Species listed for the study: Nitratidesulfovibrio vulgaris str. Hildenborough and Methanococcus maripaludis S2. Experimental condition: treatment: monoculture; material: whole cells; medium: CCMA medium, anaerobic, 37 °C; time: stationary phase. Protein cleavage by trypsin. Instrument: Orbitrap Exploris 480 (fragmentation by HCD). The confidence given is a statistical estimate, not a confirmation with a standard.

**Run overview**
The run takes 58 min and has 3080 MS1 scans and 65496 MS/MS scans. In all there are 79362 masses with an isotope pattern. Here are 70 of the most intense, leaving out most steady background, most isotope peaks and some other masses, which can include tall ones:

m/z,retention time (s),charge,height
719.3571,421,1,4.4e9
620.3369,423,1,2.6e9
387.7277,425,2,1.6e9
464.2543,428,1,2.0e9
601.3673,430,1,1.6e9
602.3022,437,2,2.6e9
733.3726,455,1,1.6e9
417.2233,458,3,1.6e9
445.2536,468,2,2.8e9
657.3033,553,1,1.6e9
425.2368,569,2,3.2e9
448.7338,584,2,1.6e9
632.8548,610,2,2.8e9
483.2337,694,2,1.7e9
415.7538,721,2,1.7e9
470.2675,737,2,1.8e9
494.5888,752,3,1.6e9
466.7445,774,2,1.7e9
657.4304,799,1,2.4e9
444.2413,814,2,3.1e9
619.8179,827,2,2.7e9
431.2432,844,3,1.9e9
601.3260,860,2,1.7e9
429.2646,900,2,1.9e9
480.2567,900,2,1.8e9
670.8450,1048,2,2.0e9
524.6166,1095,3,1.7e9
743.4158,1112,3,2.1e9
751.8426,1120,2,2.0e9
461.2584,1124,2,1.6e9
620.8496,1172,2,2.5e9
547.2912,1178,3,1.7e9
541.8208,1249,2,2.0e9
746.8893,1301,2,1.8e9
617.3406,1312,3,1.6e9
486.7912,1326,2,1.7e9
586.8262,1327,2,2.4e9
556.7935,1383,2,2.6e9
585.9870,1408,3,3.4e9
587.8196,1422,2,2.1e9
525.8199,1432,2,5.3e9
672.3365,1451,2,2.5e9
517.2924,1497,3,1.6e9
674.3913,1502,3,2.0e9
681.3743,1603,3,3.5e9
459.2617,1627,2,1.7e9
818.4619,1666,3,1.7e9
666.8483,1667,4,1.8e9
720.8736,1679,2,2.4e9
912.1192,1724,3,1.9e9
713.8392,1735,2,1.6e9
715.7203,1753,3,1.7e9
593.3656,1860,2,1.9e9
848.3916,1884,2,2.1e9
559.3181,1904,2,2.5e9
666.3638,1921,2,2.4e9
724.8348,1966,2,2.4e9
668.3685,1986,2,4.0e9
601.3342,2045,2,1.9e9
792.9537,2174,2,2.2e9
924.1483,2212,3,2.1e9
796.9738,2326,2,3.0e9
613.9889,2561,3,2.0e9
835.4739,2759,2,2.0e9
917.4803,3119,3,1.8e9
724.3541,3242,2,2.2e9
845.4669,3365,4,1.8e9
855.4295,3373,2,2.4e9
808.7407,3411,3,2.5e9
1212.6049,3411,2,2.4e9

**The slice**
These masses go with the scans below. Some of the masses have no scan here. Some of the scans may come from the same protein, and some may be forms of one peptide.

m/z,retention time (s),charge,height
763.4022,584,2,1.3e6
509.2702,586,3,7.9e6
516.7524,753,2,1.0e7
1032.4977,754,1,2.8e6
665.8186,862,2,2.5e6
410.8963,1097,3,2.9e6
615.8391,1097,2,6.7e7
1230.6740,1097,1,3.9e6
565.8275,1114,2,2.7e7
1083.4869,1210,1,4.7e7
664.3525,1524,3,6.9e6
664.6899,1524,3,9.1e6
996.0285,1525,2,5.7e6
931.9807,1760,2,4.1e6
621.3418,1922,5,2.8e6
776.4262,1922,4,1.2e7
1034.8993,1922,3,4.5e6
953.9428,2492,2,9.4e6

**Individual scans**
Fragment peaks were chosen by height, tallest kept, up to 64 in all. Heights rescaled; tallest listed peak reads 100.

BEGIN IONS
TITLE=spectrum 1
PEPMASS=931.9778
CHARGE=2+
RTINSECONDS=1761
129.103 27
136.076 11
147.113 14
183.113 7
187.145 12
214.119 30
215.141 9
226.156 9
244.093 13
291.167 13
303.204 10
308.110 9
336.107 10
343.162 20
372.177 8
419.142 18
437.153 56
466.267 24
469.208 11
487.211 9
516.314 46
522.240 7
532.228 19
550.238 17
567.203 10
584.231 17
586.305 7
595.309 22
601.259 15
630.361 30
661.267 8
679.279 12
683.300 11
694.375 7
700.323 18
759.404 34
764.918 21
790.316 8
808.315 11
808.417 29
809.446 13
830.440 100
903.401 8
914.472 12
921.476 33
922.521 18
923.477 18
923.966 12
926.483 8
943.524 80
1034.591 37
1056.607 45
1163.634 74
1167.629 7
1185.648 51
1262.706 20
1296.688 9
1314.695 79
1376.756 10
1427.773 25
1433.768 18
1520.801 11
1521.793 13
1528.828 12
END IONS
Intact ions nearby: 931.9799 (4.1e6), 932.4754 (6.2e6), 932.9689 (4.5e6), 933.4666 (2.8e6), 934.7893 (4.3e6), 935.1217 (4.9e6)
Interpreted peaks: 147.11 [y1 +K]; 303.20 [y3 +GV]; 466.27 [y4 +Y]; 595.31 [y5 +E]; 694.38 [y6 +V]; 808.42 [y7 +N]; 1034.59 [y9 +II]; 1163.63 [y10 +E]; 1262.71 [y11 +V]; 1376.76 [y12 +N]; 1433.77 [y13 +G]; 1520.80 [y14 +S]; 214.12 [b2 +VN]; 343.16 [b3 +E]; 487.21 [b5 +SG]; 601.26 [b6 +N]; 700.32 [b7 +V]; 129.10 [y1-H2O]; 469.21 [b5-H2O]; 584.23 [b6-NH3]; 683.30 [b7-NH3]; 136.08 [imm(Y)]; 1521.79 [y14 isotope]
Best match: VNESGNVEIINVEYGVK
Posterior probability: 99%
Alternatives: none in contention

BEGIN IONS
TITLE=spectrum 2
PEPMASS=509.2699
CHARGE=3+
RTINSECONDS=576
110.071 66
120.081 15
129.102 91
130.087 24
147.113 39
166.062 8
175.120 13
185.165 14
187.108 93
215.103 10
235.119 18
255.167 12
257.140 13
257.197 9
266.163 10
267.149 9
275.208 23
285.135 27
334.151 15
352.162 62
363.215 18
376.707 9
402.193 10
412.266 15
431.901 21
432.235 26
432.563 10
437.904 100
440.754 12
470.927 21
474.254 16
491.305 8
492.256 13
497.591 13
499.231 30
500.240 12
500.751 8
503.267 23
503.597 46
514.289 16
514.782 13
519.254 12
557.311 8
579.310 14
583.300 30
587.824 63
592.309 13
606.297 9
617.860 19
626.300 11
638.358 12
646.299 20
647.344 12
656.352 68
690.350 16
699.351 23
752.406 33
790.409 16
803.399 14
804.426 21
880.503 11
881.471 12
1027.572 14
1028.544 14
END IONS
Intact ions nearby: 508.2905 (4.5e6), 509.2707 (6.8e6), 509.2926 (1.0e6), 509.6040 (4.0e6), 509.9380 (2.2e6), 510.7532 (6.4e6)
Interpreted peaks: 147.11 [y1 +K]; 275.21 [y2 +K]; 412.27 [y3 +H]; 255.17 [y4++ +P]; 638.36 [y5 +E]; 752.41 [y6 +N]; 376.71 [y6++]; 880.50 [y7 +K]; 440.75 [y7++]; 1027.57 [y8 +F]; 514.29 [y8++]; 587.82 [y9++ +F]; 656.35 [y10++ +H]; 437.90 [y10+++]; 470.93 [y11+++ +V]; 215.10 [b2 +DV]; 352.16 [b3 +H]; 499.23 [b4 +F]; 646.30 [b5 +F]; 626.30 [b10++]; 690.35 [b11++ +K]; 129.10 [y1-H2O]; 130.09 [y1-NH3]; 257.20 [y2-H2O]; 579.31 [y9-NH3++]; 647.34 [y10-H2O++]; 334.15 [b3-H2O]; 500.24 [b8-H2O++]; 187.11 [a2]; 503.27 [parent-H2O+++]; 503.60 [parent-NH3+++]; 235.12 [PH internal]; 257.14 [HF-CO internal]; 266.16 [HK internal]; 285.14 [HF internal]; 363.22 [PHK internal]; 492.26 [EPHK internal]; 519.25 [FKNE internal]; 110.07 [imm(H)]; 120.08 [imm(F)]
Best match: DVHFFKNEPHKK
Posterior probability: 99%
Alternatives: none in contention

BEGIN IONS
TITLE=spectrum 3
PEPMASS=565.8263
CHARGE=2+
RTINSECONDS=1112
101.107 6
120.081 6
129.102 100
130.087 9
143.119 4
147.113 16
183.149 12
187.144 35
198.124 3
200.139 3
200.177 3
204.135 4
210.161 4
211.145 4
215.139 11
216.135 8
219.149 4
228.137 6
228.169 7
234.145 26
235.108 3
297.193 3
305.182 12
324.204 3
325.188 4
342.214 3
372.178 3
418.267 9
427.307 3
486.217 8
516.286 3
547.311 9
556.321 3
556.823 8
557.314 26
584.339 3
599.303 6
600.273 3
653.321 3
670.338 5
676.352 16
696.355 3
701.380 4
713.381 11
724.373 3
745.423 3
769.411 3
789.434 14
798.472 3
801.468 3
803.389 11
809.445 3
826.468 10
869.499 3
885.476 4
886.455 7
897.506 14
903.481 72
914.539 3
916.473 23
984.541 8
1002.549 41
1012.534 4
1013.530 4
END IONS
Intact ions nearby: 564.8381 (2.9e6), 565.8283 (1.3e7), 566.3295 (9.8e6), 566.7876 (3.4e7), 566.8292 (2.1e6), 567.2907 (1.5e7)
Interpreted peaks: 147.11 [y1 +K]; 234.15 [y2 +S]; 305.18 [y3 +A]; 418.27 [y4 +L]; 547.31 [y5 +E]; 676.35 [y6 +E]; 789.43 [y7 +L]; 903.48 [y8 +N]; 1002.55 [y9 +V]; 228.17 [b2 +KV]; 342.21 [b3 +N]; 584.34 [b5 +LE]; 713.38 [b6 +E]; 826.47 [b7 +L]; 897.51 [b8 +A]; 984.54 [b9 +S]; 129.10 [y1-H2O]; 130.09 [y1-NH3]; 216.14 [y2-H2O]; 885.48 [y8-H2O]; 886.46 [y8-NH3]; 210.16 [b2-H2O]; 211.15 [b2-NH3]; 324.20 [b3-H2O]; 325.19 [b3-NH3]; 696.36 [b6-NH3]; 809.45 [b7-NH3]; 101.11 [a1]; 200.18 [a2]; 798.47 [a7]; 556.82 [parent-H2O++]; 557.31 [parent-NH3++]; 200.14 [NL-CO internal]; 228.14 [NL internal]; 372.18 [LEE internal]; 486.22 [NLEE internal]
Best match: KVNLEELASK
Posterior probability: 99%
Alternatives: none in contention

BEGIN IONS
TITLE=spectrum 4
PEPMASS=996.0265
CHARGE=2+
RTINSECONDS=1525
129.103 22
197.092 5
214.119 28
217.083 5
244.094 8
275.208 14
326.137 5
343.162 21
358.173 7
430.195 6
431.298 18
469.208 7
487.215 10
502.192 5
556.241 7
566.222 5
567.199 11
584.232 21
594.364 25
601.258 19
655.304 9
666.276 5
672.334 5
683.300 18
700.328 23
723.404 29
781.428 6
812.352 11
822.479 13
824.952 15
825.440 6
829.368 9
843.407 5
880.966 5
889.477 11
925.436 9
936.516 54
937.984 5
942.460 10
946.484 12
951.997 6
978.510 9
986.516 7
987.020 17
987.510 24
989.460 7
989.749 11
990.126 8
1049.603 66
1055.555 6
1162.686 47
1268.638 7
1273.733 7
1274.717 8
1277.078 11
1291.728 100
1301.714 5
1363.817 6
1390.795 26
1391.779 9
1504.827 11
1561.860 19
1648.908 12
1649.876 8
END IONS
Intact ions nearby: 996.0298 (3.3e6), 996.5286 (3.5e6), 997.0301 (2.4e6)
Compared with scan 1, the neutral mass is about 128.10 Da heavier. The peaks in common include scan 1's b2, b3, b5, b6 and b7. Moved by the same mass: scan 1's y1 to 275.21 (y2 here), y3 to 431.30 (y4 here), y4 to 594.36 (y5 here), y5 to 723.40 (y6 here), y6 to 822.48 (y7 here).
Interpreted peaks: 275.21 [y2 +KK]; 431.30 [y4 +GV]; 594.36 [y5 +Y]; 723.40 [y6 +E]; 822.48 [y7 +V]; 936.52 [y8 +N]; 1049.60 [y9 +I]; 1162.69 [y10 +I]; 1291.73 [y11 +E]; 1390.80 [y12 +V]; 1504.83 [y13 +N]; 1561.86 [y14 +G]; 781.43 [y14++]; 1648.91 [y15 +S]; 824.95 [y15++]; 889.48 [y16++ +E]; 946.48 [y17++ +N]; 214.12 [b2 +VN]; 343.16 [b3 +E]; 430.20 [b4 +S]; 487.22 [b5 +G]; 601.26 [b6 +N]; 700.33 [b7 +V]; 829.37 [b8 +E]; 942.46 [b9 +I]; 1268.64 [b12 +INV]; 129.10 [y1-H2O]; 880.97 [y16-NH3++]; 937.98 [y17-NH3++]; 197.09 [b2-NH3]; 326.14 [b3-NH3]; 469.21 [b5-H2O]; 584.23 [b6-NH3]; 683.30 [b7-NH3]; 812.35 [b8-NH3]; 925.44 [b9-NH3]; 672.33 [a7]; 987.02 [parent-H2O++]; 987.51 [parent-NH3++]; 217.08 [ES internal]; 244.09 [NE internal]; 358.17 [SGNV internal]
Best match: VNESGNVEIINVEYGVKK
Posterior probability: 99%
Alternatives: none in contention

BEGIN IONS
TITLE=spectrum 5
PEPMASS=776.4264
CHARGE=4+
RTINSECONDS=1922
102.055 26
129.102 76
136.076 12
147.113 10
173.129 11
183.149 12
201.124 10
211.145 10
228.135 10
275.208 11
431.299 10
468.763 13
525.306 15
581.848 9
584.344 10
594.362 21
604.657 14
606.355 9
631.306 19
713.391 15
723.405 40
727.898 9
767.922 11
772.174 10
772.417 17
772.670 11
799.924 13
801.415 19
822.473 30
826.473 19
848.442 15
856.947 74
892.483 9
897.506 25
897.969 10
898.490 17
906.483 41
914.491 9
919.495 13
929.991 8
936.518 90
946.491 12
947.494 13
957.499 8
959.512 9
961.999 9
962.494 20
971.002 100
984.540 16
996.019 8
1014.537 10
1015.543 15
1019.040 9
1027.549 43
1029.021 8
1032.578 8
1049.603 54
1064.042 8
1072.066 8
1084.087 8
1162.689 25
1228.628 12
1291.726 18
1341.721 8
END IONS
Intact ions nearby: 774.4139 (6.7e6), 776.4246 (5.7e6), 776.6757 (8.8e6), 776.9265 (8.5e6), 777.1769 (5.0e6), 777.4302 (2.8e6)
Compared with scan 4, this peptide measures about 1111.64 Da heavier. Shared peaks include scan 4's y5, y6, y7, y8, y9, y10, y11 and y17++.
Interpreted peaks: 147.11 [y1 +K]; 275.21 [y2 +K]; 431.30 [y4 +GV]; 594.36 [y5 +Y]; 723.41 [y6 +E]; 822.47 [y7 +V]; 936.52 [y8 +N]; 468.76 [y8++]; 1049.60 [y9 +I]; 525.31 [y9++]; 1162.69 [y10 +I]; 581.85 [y10++]; 1291.73 [y11 +E]; 946.49 [y17++]; 996.02 [y18++ +V]; 584.34 [b5]; 713.39 [b6 +E]; 826.47 [b7 +L]; 897.51 [b8 +A]; 984.54 [b9 +S]; 606.36 [b11++ +KV]; 727.90 [b13++ +NE]; 799.92 [b15++ +SG]; 856.95 [b16++ +N]; 906.48 [b17++ +V]; 604.66 [b17+++]; 971.00 [b18++ +E]; 1027.55 [b19++ +I]; 1084.09 [b20++ +I]; 129.10 [y1-H2O]; 919.50 [y8-NH3]; 1032.58 [y9-NH3]; 211.15 [b2-NH3]; 848.44 [b16-NH3++]; 897.97 [b17-NH3++]; 962.00 [b18-H2O++]; 962.49 [b18-NH3++]; 1019.04 [b19-NH3++]; 772.17 [parent-NH3++++]; 228.14 [NL internal]; 102.06 [imm(E)]; 136.08 [imm(Y)]
Best match: KVNLEELASKVNESGNVEIINVEYGVKK
Posterior probability: 99%
Alternatives: none in contention

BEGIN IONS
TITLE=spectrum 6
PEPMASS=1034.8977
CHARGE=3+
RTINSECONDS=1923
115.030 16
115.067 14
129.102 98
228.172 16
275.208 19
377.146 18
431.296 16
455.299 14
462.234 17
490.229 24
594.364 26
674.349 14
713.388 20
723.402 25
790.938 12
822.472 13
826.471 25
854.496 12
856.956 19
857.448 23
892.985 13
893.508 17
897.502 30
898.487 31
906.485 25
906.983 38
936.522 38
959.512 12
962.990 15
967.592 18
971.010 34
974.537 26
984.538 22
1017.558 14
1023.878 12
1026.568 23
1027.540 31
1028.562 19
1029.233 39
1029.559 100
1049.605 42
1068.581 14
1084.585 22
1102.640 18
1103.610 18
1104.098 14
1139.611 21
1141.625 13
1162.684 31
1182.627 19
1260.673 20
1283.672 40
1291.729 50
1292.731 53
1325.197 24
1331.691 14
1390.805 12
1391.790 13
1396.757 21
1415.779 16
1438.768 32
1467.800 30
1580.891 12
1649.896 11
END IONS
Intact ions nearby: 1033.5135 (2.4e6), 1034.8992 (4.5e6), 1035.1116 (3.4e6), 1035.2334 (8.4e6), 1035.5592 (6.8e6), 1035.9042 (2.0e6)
The same neutral mass as scan 5, at another charge and at about the same time. Recurring here: scan 5's y4, y5, y6, y7, y8, y9, y10 and y11.
Interpreted peaks: 275.21 [y2 +KK]; 431.30 [y4 +GV]; 594.36 [y5 +Y]; 723.40 [y6 +E]; 822.47 [y7 +V]; 936.52 [y8 +N]; 1049.61 [y9 +I]; 1162.68 [y10 +I]; 1291.73 [y11 +E]; 1390.81 [y12 +V]; 1103.61 [y20++]; 228.17 [b2 +KV]; 455.30 [b4 +NL]; 713.39 [b6 +EE]; 826.47 [b7 +L]; 897.50 [b8 +A]; 984.54 [b9 +S]; 856.96 [b16++]; 906.49 [b17++ +V]; 971.01 [b18++ +E]; 1027.54 [b19++ +I]; 129.10 [y1-H2O]; 1029.23 [parent-NH3+++]; 906.98 [b17++ isotope]; 1029.56 [parent-NH3+++ isotope]; 1292.73 [y11 isotope]
Best match: KVNLEELASKVNESGNVEIINVEYGVKK
Posterior probability: 99%
Alternatives: none in contention
Probable co-eluting peptide: AIVKLEAEIKPVLNSMVSK/2 at m/z 1035.11, with 854.50 [b8]; 967.59 [b9]; 974.54 [y9]; 1102.64 [y10]

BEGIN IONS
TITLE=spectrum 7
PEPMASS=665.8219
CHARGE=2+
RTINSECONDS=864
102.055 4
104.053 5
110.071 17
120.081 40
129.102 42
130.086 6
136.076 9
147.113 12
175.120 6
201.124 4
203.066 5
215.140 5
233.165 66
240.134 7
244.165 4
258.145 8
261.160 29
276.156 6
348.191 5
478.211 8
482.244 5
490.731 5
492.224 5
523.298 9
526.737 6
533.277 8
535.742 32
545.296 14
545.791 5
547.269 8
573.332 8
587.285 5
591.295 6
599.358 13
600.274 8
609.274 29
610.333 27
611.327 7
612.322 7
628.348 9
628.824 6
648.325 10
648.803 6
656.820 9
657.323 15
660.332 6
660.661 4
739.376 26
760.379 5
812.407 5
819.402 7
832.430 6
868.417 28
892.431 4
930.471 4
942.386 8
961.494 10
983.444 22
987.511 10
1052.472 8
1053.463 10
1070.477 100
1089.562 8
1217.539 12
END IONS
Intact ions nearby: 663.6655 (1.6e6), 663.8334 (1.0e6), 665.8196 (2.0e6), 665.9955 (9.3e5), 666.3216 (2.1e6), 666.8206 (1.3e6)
Interpreted peaks: 147.11 [y1 +K]; 523.30 [y4 +GRY]; 610.33 [y5 +S]; 739.38 [y6 +E]; 868.42 [y7 +E]; 983.44 [y8 +D]; 492.22 [y8++]; 1070.48 [y9 +S]; 535.74 [y9++]; 1217.54 [y10 +F]; 609.27 [y10++]; 261.16 [b2 +LF]; 348.19 [b3 +S]; 129.10 [y1-H2O]; 130.09 [y1-NH3]; 1052.47 [y9-H2O]; 526.74 [y9-H2O++]; 600.27 [y10-H2O++]; 233.17 [a2]; 656.82 [parent-H2O++]; 203.07 [SD internal]; 102.06 [imm(E)]; 120.08 [imm(F)]; 136.08 [imm(Y)]
Best match: LFSDEESGRYK
Posterior probability: 99%
Alternatives: none in contention

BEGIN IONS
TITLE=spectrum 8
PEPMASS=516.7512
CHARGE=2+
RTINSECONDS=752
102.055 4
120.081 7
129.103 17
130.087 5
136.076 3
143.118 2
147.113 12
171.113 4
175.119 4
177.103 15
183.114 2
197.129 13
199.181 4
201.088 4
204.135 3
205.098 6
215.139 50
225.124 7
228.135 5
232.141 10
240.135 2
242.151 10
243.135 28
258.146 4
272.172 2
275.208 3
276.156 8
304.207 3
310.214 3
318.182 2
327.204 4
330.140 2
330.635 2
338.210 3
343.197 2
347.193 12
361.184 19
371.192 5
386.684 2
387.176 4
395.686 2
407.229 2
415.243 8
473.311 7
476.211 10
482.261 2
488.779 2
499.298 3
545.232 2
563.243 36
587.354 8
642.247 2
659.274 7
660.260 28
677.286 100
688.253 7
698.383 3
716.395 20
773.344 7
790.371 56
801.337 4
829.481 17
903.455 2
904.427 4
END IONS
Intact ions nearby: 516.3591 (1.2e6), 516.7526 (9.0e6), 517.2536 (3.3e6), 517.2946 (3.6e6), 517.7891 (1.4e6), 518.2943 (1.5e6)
Interpreted peaks: 175.12 [y1 +R]; 232.14 [y2 +G]; 361.18 [y3 +E]; 476.21 [y4 +D]; 563.24 [y5 +S]; 677.29 [y6 +N]; 790.37 [y7 +I]; 395.69 [y7++]; 903.46 [y8 +L]; 243.14 [b2 +EL]; 545.23 [y5-H2O]; 659.27 [y6-H2O]; 660.26 [y6-NH3]; 330.14 [y6-H2O++]; 330.64 [y6-NH3++]; 773.34 [y7-NH3]; 386.68 [y7-H2O++]; 387.18 [y7-NH3++]; 225.12 [b2-H2O]; 338.21 [b3-H2O]; 102.06 [a1]; 215.14 [a2]; 228.14 [IN internal]
Best match: ELINSDEGR
Posterior probability: 99%
Alternatives: none in contention
Probable co-eluting peptide: GFIENPTKK/2 at m/z 517.29, with 147.11 [y1]; 205.10 [b2]; 275.21 [y2]; 318.18 [b3]; 473.31 [y4]; 587.35 [y5]; 716.40 [y6]; 829.48 [y7]

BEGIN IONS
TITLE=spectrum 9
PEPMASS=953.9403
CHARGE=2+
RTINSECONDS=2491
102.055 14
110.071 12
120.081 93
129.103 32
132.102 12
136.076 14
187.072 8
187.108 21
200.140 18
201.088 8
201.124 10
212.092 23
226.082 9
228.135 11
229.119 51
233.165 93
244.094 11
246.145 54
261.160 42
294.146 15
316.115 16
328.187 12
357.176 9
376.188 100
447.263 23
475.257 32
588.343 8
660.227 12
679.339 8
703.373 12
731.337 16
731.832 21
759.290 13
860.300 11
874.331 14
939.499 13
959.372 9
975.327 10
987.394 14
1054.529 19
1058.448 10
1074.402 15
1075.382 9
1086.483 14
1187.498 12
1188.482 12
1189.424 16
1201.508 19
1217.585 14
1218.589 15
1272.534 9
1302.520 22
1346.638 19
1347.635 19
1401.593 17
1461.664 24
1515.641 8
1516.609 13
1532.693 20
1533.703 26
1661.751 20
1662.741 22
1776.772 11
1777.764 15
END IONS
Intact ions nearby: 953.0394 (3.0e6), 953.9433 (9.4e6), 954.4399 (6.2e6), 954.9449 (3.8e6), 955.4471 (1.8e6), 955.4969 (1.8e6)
Interpreted peaks: 132.10 [y1 +I]; 246.15 [y2 +N]; 261.16 [b2 +FL]; 376.19 [b3 +D]; 475.26 [b4 +V]; 588.34 [b5 +L]; 703.37 [b6 +D]; 939.50 [b8 +VH]; 1054.53 [b9 +D]; 1217.59 [b10 +Y]; 1346.64 [b11 +E]; 1461.66 [b12 +D]; 731.34 [b12++]; 1532.69 [b13 +A]; 1661.75 [b14 +E]; 228.14 [y2-H2O]; 229.12 [y2-NH3]; 357.18 [y3-H2O]; 1187.50 [y10-NH3]; 1302.52 [y11-NH3]; 233.17 [a2]; 447.26 [a4]; 187.07 [DA internal]; 201.09 [AE internal]; 226.08 [EN-H2O internal]; 244.09 [EN internal]; 316.12 [EDA internal]; 328.19 [LDV internal]; 102.06 [imm(E)]; 110.07 [imm(H)]; 120.08 [imm(F)]; 136.08 [imm(Y)]; 731.83 [b12++ isotope]; 1218.59 [b10 isotope]; 1347.64 [b11 isotope]; 1533.70 [b13 isotope]; 1662.74 [b14 isotope]
Best match: FLDVLDVHDYEDAENI
Posterior probability: 99%
Alternatives: none in contention

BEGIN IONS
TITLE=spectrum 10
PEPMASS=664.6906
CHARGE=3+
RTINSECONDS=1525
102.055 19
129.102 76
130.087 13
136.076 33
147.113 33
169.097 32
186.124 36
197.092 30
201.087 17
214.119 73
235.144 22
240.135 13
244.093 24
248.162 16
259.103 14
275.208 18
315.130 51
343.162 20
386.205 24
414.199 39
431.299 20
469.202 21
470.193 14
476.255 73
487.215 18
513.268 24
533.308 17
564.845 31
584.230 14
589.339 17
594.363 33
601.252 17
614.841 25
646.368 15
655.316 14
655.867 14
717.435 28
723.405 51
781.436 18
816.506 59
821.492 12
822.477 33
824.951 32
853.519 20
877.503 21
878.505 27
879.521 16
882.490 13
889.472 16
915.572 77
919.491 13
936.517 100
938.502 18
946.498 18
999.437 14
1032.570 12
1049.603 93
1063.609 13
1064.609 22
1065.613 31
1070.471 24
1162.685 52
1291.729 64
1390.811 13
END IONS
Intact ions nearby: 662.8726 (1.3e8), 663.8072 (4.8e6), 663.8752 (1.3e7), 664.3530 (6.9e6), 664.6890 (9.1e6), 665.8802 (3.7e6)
Interpreted peaks: 147.11 [y1 +K]; 275.21 [y2 +K]; 431.30 [y4 +GV]; 594.36 [y5 +Y]; 723.41 [y6 +E]; 822.48 [y7 +V]; 936.52 [y8 +N]; 1049.60 [y9 +I]; 1162.69 [y10 +I]; 1291.73 [y11 +E]; 646.37 [y11++]; 781.44 [y14++ +GNV]; 824.95 [y15++ +S]; 889.47 [y16++ +E]; 946.50 [y17++ +N]; 214.12 [b2 +VN]; 343.16 [b3 +E]; 487.22 [b5 +SG]; 129.10 [y1-H2O]; 130.09 [y1-NH3]; 919.49 [y8-NH3]; 1032.57 [y9-NH3]; 197.09 [b2-NH3]; 469.20 [b5-H2O]; 470.19 [b5-NH3]; 584.23 [b6-NH3]; 186.12 [a2]; 244.09 [NE internal]; 259.10 [SGN internal]; 102.06 [imm(E)]; 136.08 [imm(Y)]
Best match: VNESGNVEIINVEYGVKK isolated at M+1
Posterior probability: 99%
Alternatives: none in contention

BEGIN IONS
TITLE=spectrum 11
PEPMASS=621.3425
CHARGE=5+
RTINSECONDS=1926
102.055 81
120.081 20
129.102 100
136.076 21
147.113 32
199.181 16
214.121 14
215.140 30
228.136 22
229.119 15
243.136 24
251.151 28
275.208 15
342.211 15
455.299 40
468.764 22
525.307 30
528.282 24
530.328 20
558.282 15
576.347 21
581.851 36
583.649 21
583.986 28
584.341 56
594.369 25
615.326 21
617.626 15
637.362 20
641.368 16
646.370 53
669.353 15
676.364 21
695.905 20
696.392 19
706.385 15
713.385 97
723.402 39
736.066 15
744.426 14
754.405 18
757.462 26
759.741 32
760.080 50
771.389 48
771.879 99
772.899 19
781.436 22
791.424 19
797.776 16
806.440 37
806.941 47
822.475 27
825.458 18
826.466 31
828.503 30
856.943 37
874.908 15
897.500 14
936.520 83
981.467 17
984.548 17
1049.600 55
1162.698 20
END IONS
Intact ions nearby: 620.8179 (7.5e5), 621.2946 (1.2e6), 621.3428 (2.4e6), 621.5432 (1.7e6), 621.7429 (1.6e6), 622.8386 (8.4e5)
The same neutral mass as scan 5, at another charge and at about the same time. Shared peaks include that scan's y6, y7, y8, y8++, y9, y9++, y10 and y10++.
Interpreted peaks: 147.11 [y1 +K]; 275.21 [y2 +K]; 594.37 [y5 +YGV]; 723.40 [y6 +E]; 822.48 [y7 +V]; 936.52 [y8 +N]; 468.76 [y8++]; 1049.60 [y9 +I]; 525.31 [y9++]; 1162.70 [y10 +I]; 581.85 [y10++]; 646.37 [y11++ +E]; 695.91 [y12++ +V]; 781.44 [y14++ +GN]; 736.07 [y20+++]; 759.74 [y21+++ +A]; 342.21 [b3 +KVN]; 455.30 [b4 +L]; 584.34 [b5 +E]; 713.39 [b6 +E]; 826.47 [b7 +L]; 897.50 [b8 +A]; 984.55 [b9 +S]; 856.94 [b16++]; 129.10 [y1-H2O]; 706.39 [y6-NH3]; 637.36 [y11-H2O++]; 791.42 [b15-NH3++]; 214.12 [VN internal]; 215.14 [LE-CO internal]; 228.14 [NL internal]; 229.12 [VE internal]; 243.14 [LE internal]; 102.06 [imm(E)]; 136.08 [imm(Y)]; 760.08 [y21+++ isotope]
Best match: KVNLEELASKVNESGNVEIINVEYGVKK
Posterior probability: 99%
Alternatives: none in contention

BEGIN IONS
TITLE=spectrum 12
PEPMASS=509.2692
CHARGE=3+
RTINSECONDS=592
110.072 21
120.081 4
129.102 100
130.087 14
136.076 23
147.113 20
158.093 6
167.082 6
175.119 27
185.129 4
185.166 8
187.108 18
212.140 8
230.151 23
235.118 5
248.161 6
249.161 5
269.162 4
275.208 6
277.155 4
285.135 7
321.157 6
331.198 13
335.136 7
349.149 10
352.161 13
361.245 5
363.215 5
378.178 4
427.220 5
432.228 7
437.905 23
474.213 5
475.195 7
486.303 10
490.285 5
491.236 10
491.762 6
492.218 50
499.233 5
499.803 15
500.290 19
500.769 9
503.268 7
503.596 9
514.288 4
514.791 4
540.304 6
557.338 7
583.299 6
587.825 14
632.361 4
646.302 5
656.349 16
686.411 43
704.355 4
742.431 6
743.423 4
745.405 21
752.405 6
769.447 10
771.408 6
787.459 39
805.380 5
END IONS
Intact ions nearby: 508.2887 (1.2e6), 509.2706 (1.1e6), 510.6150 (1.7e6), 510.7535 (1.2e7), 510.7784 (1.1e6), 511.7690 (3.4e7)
Same precursor as scan 2 and at about the same time. Recurring here: that scan's b5, y1, y2, y6, y8++, y9++, y10++ and y10+++.
Interpreted peaks: 147.11 [y1 +K]; 275.21 [y2 +K]; 752.41 [y6]; 514.29 [y8++ +FK]; 587.83 [y9++ +F]; 656.35 [y10++ +H]; 437.91 [y10+++]; 352.16 [b3 +DVH]; 499.23 [b4 +F]; 646.30 [b5 +F]; 129.10 [y1-H2O]; 130.09 [y1-NH3]; 187.11 [a2]; 503.27 [parent-H2O+++]; 503.60 [parent-NH3+++]; 363.22 [PHK internal]; 110.07 [imm(H)]; 120.08 [imm(F)]; 514.79 [y8++ isotope]
Best match: DVHFFKNEPHKK
Posterior probability: 99%
Alternatives: none in contention
Probable co-eluting peptide: TKTPVEITK/2 at m/z 508.80, with 230.15 [b2]; 248.16 [y2]; 331.20 [b3]; 361.25 [y3]; 490.29 [y4]; 686.41 [y6]; 769.45 [b7]; 787.46 [y7]

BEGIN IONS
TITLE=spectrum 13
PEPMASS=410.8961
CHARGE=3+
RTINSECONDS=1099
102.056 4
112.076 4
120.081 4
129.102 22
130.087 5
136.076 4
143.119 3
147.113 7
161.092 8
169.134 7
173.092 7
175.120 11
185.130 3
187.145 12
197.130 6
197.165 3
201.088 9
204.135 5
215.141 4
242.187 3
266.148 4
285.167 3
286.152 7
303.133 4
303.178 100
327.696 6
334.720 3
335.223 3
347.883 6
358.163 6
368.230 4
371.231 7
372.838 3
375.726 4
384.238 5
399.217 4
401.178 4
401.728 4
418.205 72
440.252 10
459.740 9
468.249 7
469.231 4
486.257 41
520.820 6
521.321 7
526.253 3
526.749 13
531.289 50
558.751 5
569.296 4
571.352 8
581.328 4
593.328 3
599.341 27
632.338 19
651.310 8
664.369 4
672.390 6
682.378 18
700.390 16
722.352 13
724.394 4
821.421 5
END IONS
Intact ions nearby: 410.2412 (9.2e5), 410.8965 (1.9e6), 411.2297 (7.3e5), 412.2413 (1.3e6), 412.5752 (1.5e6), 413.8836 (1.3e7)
Interpreted peaks: 175.12 [y1 +R]; 303.18 [y2 +Q]; 418.21 [y3 +D]; 531.29 [y4 +I]; 266.15 [y4++]; 632.34 [y5 +T]; 242.19 [b2 +KL]; 371.23 [b3 +E]; 486.26 [b4 +D]; 599.34 [b5 +L]; 700.39 [b6 +T]; 285.17 [y2-H2O]; 286.15 [y2-NH3]; 401.18 [y3-NH3]; 468.25 [b4-H2O]; 469.23 [b4-NH3]; 581.33 [b5-H2O]; 682.38 [b6-H2O]; 672.39 [a6]; 187.15 [LT-CO internal]; 197.13 [LT-H2O internal]; 215.14 [LT internal]; 358.16 [LED internal]; 102.06 [imm(E)]
Best match: KLEDLTIDQR
Posterior probability: 99%
Alternatives: none in contention

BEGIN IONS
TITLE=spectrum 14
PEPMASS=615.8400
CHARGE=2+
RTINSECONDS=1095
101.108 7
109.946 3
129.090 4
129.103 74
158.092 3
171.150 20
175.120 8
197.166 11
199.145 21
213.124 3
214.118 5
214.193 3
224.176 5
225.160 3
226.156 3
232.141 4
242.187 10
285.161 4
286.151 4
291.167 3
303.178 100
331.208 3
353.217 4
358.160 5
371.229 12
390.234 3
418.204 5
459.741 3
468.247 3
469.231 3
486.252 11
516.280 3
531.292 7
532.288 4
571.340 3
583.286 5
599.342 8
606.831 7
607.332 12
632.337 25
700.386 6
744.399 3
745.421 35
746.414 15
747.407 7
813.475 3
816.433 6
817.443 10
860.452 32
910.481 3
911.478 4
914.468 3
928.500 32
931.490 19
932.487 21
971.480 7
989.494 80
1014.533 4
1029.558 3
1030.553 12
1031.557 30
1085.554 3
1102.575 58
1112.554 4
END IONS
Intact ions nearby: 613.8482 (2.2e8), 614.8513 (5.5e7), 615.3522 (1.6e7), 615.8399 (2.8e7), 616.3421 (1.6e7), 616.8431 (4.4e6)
Same neutral mass as scan 13, at another charge and at about the same time. Recurring here: scan 13's b4, b5, b6, y1, y2, y3, y4 and y5.
Interpreted peaks: 175.12 [y1 +R]; 303.18 [y2 +Q]; 418.20 [y3 +D]; 531.29 [y4 +I]; 632.34 [y5 +T]; 745.42 [y6 +L]; 860.45 [y7 +D]; 989.49 [y8 +E]; 1102.58 [y9 +L]; 242.19 [b2 +KL]; 371.23 [b3 +E]; 486.25 [b4 +D]; 599.34 [b5 +L]; 700.39 [b6 +T]; 813.48 [b7 +I]; 928.50 [b8 +D]; 158.09 [y1-NH3]; 286.15 [y2-NH3]; 971.48 [y8-H2O]; 1085.55 [y9-NH3]; 224.18 [b2-H2O]; 225.16 [b2-NH3]; 353.22 [b3-H2O]; 468.25 [b4-H2O]; 469.23 [b4-NH3]; 291.17 [b5-H2O++]; 910.48 [b8-H2O]; 911.48 [b8-NH3]; 101.11 [a1]; 214.19 [a2]; 606.83 [parent-H2O++]; 607.33 [parent-NH3++]; 358.16 [LED internal]
Best match: KLEDLTIDQR
Posterior probability: 99%
Alternatives: none in contention

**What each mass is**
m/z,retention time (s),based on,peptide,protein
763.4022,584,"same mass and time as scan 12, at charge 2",DVHFFKNEPHKK,pus10
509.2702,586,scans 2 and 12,DVHFFKNEPHKK,pus10
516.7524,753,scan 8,ELINSDEGR,pus10
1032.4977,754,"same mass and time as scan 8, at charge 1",ELINSDEGR,pus10
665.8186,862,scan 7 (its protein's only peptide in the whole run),LFSDEESGRYK,Thymidylate synthase (Q6LYL5) (rests on one peptide)
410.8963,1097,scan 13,KLEDLTIDQR,pus10
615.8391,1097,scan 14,KLEDLTIDQR,pus10
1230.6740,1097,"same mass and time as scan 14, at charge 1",KLEDLTIDQR,pus10
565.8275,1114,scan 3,KVNLEELASK,pus10
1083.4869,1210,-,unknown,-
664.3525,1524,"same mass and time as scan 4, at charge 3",VNESGNVEIINVEYGVKK,pus10
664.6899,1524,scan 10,VNESGNVEIINVEYGVKK isolated at M+1,pus10
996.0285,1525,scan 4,VNESGNVEIINVEYGVKK,pus10
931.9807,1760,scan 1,VNESGNVEIINVEYGVK,pus10
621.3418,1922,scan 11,KVNLEELASKVNESGNVEIINVEYGVKK,pus10
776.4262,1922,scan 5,KVNLEELASKVNESGNVEIINVEYGVKK,pus10
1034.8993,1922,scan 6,KVNLEELASKVNESGNVEIINVEYGVKK,pus10
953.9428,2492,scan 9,FLDVLDVHDYEDAENI,pus10

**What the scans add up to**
- Scans 1, 2, 3, 4, 5, 6, 8, 9, 10, 11, 12, 13 and 14: 8 peptides of tRNA pseudouridine synthase Pus10 (pus10, Q6M124). These scans cover residues 314-353, 376-385, 430-438 and 455-470 of its 470 residues.